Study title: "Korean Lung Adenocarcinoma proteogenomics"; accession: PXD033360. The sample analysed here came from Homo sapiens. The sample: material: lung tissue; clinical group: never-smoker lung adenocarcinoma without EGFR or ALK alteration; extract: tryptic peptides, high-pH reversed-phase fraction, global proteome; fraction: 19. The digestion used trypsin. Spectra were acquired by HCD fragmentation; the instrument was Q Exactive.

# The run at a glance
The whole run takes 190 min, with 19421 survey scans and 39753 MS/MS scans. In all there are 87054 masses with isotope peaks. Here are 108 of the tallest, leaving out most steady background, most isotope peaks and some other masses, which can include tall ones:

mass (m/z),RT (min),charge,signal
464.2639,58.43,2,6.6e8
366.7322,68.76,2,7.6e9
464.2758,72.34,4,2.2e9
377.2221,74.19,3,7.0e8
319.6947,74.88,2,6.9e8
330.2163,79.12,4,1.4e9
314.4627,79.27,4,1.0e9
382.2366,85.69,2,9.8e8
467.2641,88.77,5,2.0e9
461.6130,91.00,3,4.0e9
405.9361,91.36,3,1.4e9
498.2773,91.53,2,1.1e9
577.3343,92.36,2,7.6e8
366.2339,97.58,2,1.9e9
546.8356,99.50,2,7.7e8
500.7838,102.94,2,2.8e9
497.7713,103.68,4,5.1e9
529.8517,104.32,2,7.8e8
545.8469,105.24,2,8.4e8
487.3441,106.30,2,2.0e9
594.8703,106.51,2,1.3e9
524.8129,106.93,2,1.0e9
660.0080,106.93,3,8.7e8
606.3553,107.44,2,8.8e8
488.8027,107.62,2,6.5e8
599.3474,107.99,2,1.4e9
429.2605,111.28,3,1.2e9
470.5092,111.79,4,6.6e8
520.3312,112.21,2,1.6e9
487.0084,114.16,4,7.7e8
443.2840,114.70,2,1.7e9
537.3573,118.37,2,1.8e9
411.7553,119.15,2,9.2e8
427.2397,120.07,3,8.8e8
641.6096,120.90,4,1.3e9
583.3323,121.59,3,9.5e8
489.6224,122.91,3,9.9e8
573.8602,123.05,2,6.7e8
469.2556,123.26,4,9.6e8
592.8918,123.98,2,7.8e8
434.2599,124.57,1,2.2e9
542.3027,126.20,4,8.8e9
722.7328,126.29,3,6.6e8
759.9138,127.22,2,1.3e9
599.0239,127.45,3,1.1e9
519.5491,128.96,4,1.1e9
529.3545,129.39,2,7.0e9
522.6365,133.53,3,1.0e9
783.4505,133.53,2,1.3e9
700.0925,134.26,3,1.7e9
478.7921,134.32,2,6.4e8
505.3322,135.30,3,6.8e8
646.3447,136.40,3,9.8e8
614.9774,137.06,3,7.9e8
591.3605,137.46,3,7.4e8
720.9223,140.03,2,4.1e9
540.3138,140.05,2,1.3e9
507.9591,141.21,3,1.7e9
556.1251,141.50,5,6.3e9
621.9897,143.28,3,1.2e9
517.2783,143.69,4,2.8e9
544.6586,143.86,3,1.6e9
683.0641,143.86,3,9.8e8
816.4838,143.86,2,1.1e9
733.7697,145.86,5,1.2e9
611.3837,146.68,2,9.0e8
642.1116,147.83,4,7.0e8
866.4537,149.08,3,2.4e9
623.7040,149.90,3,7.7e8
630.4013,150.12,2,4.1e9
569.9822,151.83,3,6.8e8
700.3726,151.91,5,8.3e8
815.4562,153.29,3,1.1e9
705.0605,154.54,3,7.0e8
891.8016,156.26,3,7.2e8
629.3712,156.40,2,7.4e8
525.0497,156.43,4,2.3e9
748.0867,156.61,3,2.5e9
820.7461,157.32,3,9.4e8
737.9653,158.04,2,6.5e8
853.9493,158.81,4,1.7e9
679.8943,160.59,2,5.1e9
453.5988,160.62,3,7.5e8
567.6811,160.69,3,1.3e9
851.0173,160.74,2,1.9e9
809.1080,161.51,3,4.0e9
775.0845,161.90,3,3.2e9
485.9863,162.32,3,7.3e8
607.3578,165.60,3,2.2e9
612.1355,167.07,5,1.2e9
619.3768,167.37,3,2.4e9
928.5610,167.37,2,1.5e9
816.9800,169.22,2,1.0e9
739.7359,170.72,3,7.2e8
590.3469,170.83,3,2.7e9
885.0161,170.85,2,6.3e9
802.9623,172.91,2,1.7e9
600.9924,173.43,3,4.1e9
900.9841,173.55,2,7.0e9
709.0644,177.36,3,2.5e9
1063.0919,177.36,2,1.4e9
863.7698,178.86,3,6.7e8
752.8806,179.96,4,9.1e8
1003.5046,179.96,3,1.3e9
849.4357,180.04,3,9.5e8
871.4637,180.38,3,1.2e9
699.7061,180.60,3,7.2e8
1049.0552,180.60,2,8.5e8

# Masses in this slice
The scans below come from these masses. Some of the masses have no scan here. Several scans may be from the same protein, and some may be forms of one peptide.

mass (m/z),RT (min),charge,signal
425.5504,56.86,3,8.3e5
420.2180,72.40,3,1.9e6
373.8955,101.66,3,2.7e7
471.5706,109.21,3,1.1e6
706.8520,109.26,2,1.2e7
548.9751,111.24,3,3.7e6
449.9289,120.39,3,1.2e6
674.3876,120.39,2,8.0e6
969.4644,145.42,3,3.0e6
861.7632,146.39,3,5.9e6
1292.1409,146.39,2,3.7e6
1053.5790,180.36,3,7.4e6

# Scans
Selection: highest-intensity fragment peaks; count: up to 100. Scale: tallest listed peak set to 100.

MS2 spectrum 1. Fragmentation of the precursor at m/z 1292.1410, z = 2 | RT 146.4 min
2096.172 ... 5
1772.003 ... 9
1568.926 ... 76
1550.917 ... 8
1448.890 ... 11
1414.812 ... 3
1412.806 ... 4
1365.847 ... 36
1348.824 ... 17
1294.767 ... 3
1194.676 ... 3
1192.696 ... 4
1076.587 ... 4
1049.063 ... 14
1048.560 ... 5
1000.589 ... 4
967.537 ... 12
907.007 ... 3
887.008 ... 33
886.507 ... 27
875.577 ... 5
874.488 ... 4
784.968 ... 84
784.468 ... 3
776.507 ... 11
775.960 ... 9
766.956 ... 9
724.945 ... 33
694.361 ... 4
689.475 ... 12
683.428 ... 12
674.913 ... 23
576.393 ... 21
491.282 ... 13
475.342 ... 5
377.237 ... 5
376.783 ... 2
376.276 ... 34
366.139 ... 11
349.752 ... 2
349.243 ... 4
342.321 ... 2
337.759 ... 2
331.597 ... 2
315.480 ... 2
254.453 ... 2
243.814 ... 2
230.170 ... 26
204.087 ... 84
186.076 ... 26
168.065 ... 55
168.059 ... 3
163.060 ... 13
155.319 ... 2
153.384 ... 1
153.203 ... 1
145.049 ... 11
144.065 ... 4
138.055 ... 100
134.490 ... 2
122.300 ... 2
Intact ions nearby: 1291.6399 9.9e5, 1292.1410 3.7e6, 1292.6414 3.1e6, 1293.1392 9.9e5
Top candidate: [+229.1629]-FN[+1216.4229]VSLTVK[+229.1629] at M+1 - 0.90
Peak identities:
138.055: HexNAc fragment oxonium
144.065: HexNAc fragment oxonium
168.065: HexNAc-2H2O oxonium
186.076: HexNAc-H2O oxonium
204.087: HexNAc oxonium
230.170: tag ion
349.243: a(1)+
366.139: HexHexNAc oxonium
376.276: y(1)+
377.237: b(1)+
475.342: y(2)+
491.282: b(2)+
576.393: y(3)+
683.428: Y0++
689.475: y(4)+
776.507: y(5)+
784.968: Y1++
874.488: b(6)-NH3+
875.577: y(6)+
886.507: Y2++
887.008: Y2++ isotope
967.537: Y3++
1048.560: Y4++
1049.063: Y4++ isotope
1365.847: Y0+
1568.926: Y1+
1772.003: Y2+

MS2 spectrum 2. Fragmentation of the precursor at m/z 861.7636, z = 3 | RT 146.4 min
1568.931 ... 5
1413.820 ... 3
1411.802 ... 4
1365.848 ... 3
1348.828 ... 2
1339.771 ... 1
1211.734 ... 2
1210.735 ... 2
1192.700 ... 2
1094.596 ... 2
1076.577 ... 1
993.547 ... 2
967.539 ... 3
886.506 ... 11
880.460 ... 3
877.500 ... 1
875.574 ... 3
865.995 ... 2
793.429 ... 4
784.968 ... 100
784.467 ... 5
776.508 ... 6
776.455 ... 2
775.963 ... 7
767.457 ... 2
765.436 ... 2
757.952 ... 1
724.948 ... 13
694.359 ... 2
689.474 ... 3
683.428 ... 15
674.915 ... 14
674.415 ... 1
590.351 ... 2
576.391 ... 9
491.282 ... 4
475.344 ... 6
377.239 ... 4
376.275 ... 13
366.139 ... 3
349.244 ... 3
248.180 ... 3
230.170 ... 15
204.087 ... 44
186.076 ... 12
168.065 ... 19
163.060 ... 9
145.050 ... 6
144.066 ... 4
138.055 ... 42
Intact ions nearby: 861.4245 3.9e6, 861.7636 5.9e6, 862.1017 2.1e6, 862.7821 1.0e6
Top candidate: [+229.1629]-FN[+1216.4229]VSLTVK[+229.1629] at M+1 - 0.90
Peak identities:
138.055: HexNAc fragment oxonium
144.066: HexNAc fragment oxonium
168.065: HexNAc-2H2O oxonium
186.076: HexNAc-H2O oxonium
204.087: HexNAc oxonium
230.170: tag ion
349.244: a(1)+
366.139: HexHexNAc oxonium
376.275: y(1)+
377.239: b(1)+
475.344: y(2)+
491.282: b(2)+
576.391: y(3)+
590.351: b(3)+
683.428: Y0++
689.474: y(4)+
776.508: y(5)+
784.968: Y1++
875.574: y(6)+
886.506: Y2++
967.539: Y3++
1365.848: Y0+
1568.931: Y1+

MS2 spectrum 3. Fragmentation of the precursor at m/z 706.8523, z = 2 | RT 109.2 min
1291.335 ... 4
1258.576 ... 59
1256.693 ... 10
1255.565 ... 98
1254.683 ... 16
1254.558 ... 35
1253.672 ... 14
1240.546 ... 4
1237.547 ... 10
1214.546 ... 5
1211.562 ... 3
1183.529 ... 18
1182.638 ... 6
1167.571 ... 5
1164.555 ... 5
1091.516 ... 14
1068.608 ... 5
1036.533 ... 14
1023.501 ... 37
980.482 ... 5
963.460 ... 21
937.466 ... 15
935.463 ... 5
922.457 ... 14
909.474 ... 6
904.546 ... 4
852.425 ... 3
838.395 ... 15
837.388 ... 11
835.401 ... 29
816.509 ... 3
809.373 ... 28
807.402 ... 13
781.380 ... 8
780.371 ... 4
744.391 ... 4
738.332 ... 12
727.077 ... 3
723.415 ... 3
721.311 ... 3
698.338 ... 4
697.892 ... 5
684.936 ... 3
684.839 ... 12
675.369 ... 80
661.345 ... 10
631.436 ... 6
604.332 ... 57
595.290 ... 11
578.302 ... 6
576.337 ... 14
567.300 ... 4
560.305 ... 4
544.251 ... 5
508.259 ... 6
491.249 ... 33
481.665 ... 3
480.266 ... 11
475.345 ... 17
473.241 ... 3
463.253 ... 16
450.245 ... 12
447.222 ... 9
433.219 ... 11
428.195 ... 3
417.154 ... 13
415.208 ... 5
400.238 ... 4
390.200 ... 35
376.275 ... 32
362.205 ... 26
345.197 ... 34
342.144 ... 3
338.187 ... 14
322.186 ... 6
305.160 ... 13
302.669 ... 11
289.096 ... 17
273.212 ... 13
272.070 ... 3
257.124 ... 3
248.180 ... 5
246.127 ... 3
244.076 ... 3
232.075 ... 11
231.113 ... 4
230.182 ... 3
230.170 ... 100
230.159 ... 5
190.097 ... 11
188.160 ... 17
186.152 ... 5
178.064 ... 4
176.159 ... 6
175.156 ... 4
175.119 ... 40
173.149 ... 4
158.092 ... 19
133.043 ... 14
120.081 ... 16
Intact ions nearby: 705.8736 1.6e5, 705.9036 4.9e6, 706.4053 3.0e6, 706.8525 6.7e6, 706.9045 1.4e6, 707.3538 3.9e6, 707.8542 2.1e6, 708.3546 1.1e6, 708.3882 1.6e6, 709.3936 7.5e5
Top candidate: [+229.1629]-C[+57.0215]TLAC[+57.0215]QQFR - 0.99
Peak identities:
120.081: immonium F
133.043: immonium C(cam)
158.092: y(1)-NH3+
175.119: y(1)+
230.170: tag ion
305.160: y(2)-NH3+
322.186: y(2)+
362.205: a(1)+
390.200: b(1)+
417.154: C[+57.0215]QQ internal
433.219: y(3)-NH3+
450.245: y(3)+
463.253: a(2)+
473.241: b(2)-H2O+
491.249: b(2)+
576.337: a(3)+
578.302: y(4)+
604.332: b(3)+
675.369: b(4)+
698.338: parent-NH3++
721.311: y(5)-NH3+
738.332: y(5)+
807.402: a(5)+
809.373: y(6)+
835.401: b(5)+
922.457: y(7)+
935.463: a(6)+
963.460: b(6)+
1023.501: y(8)+
1091.516: b(7)+

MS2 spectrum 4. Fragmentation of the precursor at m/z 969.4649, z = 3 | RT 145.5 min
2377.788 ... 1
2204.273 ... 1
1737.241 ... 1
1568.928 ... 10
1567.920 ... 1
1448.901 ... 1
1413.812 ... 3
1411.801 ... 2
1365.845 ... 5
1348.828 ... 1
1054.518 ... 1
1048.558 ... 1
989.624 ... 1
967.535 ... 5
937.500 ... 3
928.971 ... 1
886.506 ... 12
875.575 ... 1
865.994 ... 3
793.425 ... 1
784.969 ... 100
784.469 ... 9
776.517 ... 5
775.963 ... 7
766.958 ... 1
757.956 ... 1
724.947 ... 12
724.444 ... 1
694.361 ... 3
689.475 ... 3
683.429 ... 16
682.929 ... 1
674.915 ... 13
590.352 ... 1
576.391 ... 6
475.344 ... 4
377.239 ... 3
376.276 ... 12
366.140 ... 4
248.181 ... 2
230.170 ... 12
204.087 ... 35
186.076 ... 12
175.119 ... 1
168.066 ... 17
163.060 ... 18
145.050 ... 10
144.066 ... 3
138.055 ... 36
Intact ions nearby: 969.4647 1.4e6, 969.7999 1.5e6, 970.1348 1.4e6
Top candidate: [+229.1629]-FN[+1540.5285]VSLTVK[+229.1629] - 0.90
Peak identities:
138.055: HexNAc fragment oxonium
144.066: HexNAc fragment oxonium
168.066: HexNAc-2H2O oxonium
186.076: HexNAc-H2O oxonium
204.087: HexNAc oxonium
230.170: tag ion
366.140: HexHexNAc oxonium
376.276: y(1)+
377.239: b(1)+
475.344: y(2)+
576.391: y(3)+
590.352: b(3)+
683.429: Y0++
689.475: y(4)+
784.969: Y1++
875.575: y(6)+
886.506: Y2++
967.535: Y3++
989.624: y(7)+
1048.558: Y4++
1365.845: Y0+
1568.928: Y1+

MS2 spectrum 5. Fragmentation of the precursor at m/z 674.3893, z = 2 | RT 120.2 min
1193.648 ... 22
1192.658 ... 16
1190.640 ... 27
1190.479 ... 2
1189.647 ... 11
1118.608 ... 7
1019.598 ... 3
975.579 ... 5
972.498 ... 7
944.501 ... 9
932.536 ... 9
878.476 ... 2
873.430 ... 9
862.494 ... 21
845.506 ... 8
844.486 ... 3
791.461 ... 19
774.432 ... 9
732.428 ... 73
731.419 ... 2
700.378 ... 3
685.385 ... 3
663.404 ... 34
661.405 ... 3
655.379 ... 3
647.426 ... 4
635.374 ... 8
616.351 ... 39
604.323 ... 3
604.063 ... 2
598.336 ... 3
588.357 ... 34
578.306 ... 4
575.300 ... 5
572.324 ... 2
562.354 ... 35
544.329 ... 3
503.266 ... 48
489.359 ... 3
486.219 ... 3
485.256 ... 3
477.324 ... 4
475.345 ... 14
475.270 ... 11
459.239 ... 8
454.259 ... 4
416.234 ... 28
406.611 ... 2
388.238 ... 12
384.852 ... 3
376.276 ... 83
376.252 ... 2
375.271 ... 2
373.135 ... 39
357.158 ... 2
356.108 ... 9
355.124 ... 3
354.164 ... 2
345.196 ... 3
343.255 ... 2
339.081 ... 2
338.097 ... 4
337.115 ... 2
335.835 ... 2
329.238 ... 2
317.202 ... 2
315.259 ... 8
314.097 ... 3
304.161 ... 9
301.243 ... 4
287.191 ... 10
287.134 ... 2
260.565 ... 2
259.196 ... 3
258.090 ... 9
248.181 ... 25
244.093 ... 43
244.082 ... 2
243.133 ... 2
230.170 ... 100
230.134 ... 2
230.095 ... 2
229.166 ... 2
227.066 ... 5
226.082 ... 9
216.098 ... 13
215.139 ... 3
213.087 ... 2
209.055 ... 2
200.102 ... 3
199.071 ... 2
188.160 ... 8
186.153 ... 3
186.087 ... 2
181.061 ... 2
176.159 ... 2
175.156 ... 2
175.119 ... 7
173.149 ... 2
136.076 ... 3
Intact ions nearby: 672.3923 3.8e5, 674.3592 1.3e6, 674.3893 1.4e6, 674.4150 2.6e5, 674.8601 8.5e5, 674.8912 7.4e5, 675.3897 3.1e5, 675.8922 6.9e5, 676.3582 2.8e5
Top candidate: [+229.1629]-GESLPC[+57.0215]VK[+229.1629] - 0.99
Peak identities:
230.170: tag ion
259.196: a(1)+
287.191: b(1)+
357.158: PC[+57.0215]V internal
376.276: y(1)+
388.238: a(2)+
416.234: b(2)+
475.270: a(3)+
475.345: y(2)+
485.256: b(3)-H2O+
503.266: b(3)+
588.357: a(4)+
598.336: b(4)-H2O+
616.351: b(4)+
635.374: y(3)+
732.428: y(4)+
845.506: y(5)+
873.430: b(6)+
932.536: y(6)+
944.501: a(7)+
972.498: b(7)+

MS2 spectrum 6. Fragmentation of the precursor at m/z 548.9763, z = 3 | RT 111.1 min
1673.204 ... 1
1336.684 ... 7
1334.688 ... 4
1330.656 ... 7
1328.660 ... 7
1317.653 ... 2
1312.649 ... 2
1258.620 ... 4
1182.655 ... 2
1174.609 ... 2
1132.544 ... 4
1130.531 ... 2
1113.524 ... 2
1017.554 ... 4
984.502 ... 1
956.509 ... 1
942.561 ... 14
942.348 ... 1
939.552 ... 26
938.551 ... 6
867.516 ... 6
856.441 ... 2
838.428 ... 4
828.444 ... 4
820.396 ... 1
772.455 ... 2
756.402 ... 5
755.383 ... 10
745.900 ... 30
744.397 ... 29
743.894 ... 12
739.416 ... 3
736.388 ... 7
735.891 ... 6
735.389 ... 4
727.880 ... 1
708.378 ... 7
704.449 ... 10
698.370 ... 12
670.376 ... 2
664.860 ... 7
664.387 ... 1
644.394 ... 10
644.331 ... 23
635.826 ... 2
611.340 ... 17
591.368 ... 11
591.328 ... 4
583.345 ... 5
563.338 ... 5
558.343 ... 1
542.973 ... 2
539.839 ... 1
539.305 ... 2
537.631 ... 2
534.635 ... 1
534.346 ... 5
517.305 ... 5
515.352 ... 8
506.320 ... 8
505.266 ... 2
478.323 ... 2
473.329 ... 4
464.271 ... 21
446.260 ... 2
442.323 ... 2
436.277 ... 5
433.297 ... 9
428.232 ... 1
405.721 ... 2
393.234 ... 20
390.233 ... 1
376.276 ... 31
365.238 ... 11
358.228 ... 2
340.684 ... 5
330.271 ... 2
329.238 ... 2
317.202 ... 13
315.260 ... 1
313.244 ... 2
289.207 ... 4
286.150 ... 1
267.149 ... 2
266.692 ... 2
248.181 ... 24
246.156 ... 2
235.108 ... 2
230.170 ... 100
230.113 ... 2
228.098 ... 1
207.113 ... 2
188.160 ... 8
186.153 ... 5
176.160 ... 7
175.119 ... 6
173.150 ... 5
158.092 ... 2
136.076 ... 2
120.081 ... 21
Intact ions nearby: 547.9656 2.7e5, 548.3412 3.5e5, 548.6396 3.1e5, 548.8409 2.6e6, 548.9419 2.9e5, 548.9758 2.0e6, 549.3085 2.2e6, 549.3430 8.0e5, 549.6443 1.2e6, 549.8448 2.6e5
Top candidate: [+229.1629]-SFFSGTQERK[+229.1629] - 0.99
Peak identities:
120.081: immonium F
230.170: tag ion
266.692: y(2)++
289.207: a(1)+
317.202: b(1)+
376.276: y(1)+
436.277: a(2)+
446.260: b(2)-H2O+
464.271: b(2)+
515.352: y(2)-NH3+
542.973: parent-H2O+++
583.345: a(3)+
591.328: y(8)++
611.340: b(3)+
644.394: y(3)-NH3+
664.860: y(9)++
670.376: a(4)+
698.370: b(4)+
772.455: y(4)-NH3+
828.444: a(6)+
838.428: b(6)-H2O+
856.441: b(6)+
956.509: a(7)+
984.502: b(7)+
1017.554: y(7)-NH3+

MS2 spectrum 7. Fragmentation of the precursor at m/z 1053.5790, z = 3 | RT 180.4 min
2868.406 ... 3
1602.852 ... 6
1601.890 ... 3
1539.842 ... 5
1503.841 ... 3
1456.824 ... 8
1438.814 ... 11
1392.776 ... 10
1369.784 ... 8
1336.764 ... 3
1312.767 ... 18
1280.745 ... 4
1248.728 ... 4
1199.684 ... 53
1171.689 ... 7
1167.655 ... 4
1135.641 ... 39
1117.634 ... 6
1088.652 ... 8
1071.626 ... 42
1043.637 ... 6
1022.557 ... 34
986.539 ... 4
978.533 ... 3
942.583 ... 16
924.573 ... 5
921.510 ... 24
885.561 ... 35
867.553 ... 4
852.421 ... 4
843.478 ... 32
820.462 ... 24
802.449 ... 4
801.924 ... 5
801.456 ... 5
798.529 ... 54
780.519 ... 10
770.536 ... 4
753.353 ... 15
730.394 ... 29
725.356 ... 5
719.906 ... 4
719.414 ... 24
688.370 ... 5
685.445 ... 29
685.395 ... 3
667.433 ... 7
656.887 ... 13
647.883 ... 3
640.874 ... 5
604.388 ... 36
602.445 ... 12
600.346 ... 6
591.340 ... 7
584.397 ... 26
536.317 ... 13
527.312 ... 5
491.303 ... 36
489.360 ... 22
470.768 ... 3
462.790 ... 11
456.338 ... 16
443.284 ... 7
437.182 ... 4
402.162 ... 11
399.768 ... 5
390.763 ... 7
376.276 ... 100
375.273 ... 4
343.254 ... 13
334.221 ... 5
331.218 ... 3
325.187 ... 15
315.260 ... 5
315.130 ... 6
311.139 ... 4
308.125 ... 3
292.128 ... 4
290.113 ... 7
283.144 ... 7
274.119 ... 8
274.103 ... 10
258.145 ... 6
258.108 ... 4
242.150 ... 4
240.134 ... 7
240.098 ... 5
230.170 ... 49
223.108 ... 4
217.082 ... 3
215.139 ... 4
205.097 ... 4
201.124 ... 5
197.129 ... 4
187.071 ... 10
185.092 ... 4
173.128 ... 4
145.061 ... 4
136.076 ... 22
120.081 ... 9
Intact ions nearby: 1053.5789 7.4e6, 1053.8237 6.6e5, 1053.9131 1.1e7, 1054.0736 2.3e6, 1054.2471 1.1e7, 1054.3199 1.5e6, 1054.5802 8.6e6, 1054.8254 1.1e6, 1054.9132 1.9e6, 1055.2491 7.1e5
Top candidate: [+229.1629]-ILQTLSGEQIGSYFGSILTTTDIDK[+229.1629] - 0.99
Peak identities:
120.081: immonium F
136.076: immonium Y
145.061: SG internal
173.128: LS-CO internal
187.071: GE internal
197.129: TL-H2O internal
201.124: LS internal
205.097: FG internal
215.139: TL internal
217.082: TD internal
230.170: tag ion
240.098: EQ-H2O internal
240.134: LSG-H2O internal
242.150: LQ internal
258.108: EQ internal
258.145: LSG internal
274.103: SGE internal
274.119: FGS-H2O internal
283.144: YF-CO internal
290.113: GSY-H2O internal
292.128: FGS internal
308.125: GSY internal
311.139: YF internal
315.130: GEQ internal
315.260: a(1)+
343.254: b(1)+
376.276: y(1)+
402.162: SGEQ internal
456.338: b(2)+
491.303: y(2)+
584.397: b(3)+
604.388: y(3)+
667.433: b(4)-H2O+
685.445: b(4)+
719.414: y(4)+
770.536: a(5)+
780.519: b(5)-H2O+
798.529: b(5)+
802.449: y(5)-H2O+
820.462: y(5)+
867.553: b(6)-H2O+
885.561: b(6)+
921.510: y(6)+
924.573: b(7)-H2O+
942.583: b(7)+
1022.557: y(7)+
1043.637: a(8)+
1071.626: b(8)+
1117.634: y(8)-H2O+
1135.641: y(8)+
1171.689: a(9)+
1199.684: b(9)+
1248.728: y(9)+
1312.767: b(10)+
1369.784: b(11)+
1392.776: y(11)+
1438.814: b(12)-H2O+
1456.824: b(12)+
1539.842: y(12)+
1602.852: b(13)-NH3+

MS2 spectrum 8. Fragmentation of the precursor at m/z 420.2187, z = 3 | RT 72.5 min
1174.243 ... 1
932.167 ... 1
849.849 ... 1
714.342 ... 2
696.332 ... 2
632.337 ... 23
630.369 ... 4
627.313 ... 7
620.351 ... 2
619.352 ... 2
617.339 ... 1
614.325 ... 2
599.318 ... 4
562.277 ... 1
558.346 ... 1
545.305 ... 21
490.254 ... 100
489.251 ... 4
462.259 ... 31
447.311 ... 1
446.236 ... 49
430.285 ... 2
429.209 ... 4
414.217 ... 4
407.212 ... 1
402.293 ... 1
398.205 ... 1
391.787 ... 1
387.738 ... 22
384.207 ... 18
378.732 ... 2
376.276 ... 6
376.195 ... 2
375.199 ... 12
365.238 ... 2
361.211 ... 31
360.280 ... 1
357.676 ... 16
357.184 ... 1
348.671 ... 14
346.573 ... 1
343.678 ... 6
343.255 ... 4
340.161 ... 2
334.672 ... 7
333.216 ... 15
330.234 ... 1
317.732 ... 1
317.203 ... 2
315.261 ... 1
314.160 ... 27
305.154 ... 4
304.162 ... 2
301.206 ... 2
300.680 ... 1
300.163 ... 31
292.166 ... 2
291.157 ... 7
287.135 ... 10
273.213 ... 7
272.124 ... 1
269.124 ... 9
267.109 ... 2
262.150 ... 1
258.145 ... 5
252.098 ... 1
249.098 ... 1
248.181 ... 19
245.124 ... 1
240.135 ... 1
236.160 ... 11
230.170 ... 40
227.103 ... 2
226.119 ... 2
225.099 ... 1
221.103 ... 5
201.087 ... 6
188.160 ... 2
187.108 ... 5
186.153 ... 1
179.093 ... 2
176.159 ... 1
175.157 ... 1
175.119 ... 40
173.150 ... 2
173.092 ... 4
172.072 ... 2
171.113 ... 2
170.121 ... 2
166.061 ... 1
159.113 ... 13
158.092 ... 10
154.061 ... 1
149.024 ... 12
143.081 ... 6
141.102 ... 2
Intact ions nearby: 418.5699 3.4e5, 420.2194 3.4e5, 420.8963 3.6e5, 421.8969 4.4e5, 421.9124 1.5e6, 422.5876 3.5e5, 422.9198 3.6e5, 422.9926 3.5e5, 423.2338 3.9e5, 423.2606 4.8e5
Top candidate: [+229.1629]-MEHSVAAER - 0.99
Peak identities:
143.081: AA internal
158.092: y(1)-NH3+
159.113: SV-CO internal
171.113: VA internal
173.092: AE-CO internal
175.119: y(1)+
187.108: SV internal
201.087: AE internal
225.099: HS internal
230.170: tag ion
240.135: SVA-H2O internal
249.098: EH-H2O internal
258.145: SVA internal
267.109: EH internal
272.124: AAE internal
287.135: y(2)-NH3+
304.162: y(2)+
305.154: b(3)-H2O++
314.160: b(3)++
333.216: a(1)+
348.671: b(4)-H2O++
357.676: b(4)++
361.211: b(1)+
375.199: y(3)+
376.195: y(7)-H2O++
398.205: b(5)-H2O++
407.212: b(5)++
414.217: parent-H2O+++
429.209: y(4)-NH3+
446.236: y(4)+
462.259: a(2)+
490.254: b(2)+
545.305: y(5)+
599.318: a(3)+
614.325: y(6)-H2O+
627.313: b(3)+
632.337: y(6)+
696.332: b(4)-H2O+
714.342: b(4)+

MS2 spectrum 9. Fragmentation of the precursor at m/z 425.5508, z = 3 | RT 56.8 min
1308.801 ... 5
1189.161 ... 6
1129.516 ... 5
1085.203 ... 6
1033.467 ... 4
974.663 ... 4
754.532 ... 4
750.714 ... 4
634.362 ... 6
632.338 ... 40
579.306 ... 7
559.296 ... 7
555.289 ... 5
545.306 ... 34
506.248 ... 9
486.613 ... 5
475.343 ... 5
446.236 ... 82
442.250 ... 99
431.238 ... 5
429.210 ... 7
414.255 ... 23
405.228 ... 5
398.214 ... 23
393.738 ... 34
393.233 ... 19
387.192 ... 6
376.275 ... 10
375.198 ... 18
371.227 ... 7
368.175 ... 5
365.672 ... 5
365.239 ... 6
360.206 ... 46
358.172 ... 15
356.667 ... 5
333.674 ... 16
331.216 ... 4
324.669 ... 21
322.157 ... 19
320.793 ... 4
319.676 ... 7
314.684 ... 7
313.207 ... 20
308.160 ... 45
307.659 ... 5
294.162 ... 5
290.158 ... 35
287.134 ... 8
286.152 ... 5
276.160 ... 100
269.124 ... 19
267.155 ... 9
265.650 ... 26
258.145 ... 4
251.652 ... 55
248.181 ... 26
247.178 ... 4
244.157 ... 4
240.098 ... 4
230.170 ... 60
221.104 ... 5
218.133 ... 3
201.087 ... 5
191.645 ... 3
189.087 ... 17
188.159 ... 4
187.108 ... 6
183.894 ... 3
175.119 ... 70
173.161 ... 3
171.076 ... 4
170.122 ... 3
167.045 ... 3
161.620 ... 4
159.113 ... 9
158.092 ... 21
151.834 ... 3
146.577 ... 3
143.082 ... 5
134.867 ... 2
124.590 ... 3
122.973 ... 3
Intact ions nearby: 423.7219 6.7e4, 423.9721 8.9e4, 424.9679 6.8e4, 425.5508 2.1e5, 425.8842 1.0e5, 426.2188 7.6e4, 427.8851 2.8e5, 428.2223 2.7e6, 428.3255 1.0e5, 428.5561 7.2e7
Against scan 8, this peptide measures about 16.00 Da heavier. The peaks in common include that scan's y(1)+, y(3)+, y(4)+, y(5)+ and y(6)+. Shifted by that mass, divided by the ion's charge: scan 8's b(2)+ to 506.248, b(3)++ to 322.157, b(4)++ to 365.672.
Top candidate: [+229.1629]-M[+15.9949]EHSVAAER - 0.99
Peak identities:
158.092: y(1)-NH3+
175.119: y(1)+
230.170: tag ion
258.145: SVA internal
286.152: y(2)-H2O+
287.134: y(2)-NH3+
308.160: y(6)-NH3++
322.157: b(3)++
356.667: b(4)-H2O++
358.172: y(3)-NH3+
365.672: b(4)++
375.198: y(3)+
429.210: y(4)-NH3+
442.250: b(2)-CH4SO+
446.236: y(4)+
506.248: b(2)+
545.306: y(5)+
579.306: b(3)-CH4SO+
632.338: y(6)+

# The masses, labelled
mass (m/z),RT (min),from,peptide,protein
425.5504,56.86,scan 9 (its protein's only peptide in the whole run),[+229.1629]-M[+15.9949]EHSVAAER,ACOT11 (rests on one peptide)
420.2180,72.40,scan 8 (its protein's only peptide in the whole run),[+229.1629]-MEHSVAAER,ACOT11 (rests on one peptide)
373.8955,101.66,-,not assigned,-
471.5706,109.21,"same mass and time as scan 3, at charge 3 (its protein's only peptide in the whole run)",[+229.1629]-C[+57.0215]TLAC[+57.0215]QQFR,RP2 (rests on one peptide)
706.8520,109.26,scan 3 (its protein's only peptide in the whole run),[+229.1629]-C[+57.0215]TLAC[+57.0215]QQFR,RP2 (rests on one peptide)
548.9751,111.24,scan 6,[+229.1629]-SFFSGTQERK[+229.1629],ITGA1
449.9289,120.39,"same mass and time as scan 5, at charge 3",[+229.1629]-GESLPC[+57.0215]VK[+229.1629],ITGA1
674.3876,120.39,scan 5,[+229.1629]-GESLPC[+57.0215]VK[+229.1629],ITGA1
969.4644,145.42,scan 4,[+229.1629]-FN[+1540.5285]VSLTVK[+229.1629],ITGA1
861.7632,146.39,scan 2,[+229.1629]-FN[+1216.4229]VSLTVK[+229.1629] at M+1,ITGA1
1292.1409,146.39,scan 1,[+229.1629]-FN[+1216.4229]VSLTVK[+229.1629] at M+1,ITGA1
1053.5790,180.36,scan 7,[+229.1629]-ILQTLSGEQIGSYFGSILTTTDIDK[+229.1629],ITGA1

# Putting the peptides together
- Scans 1, 2, 4, 5, 6 and 7: 4 peptides of Integrin alpha-1 (ITGA1, P56199). These scans cover residues 87-94, 477-501, 735-744 and 839-846 of its 1179 residues.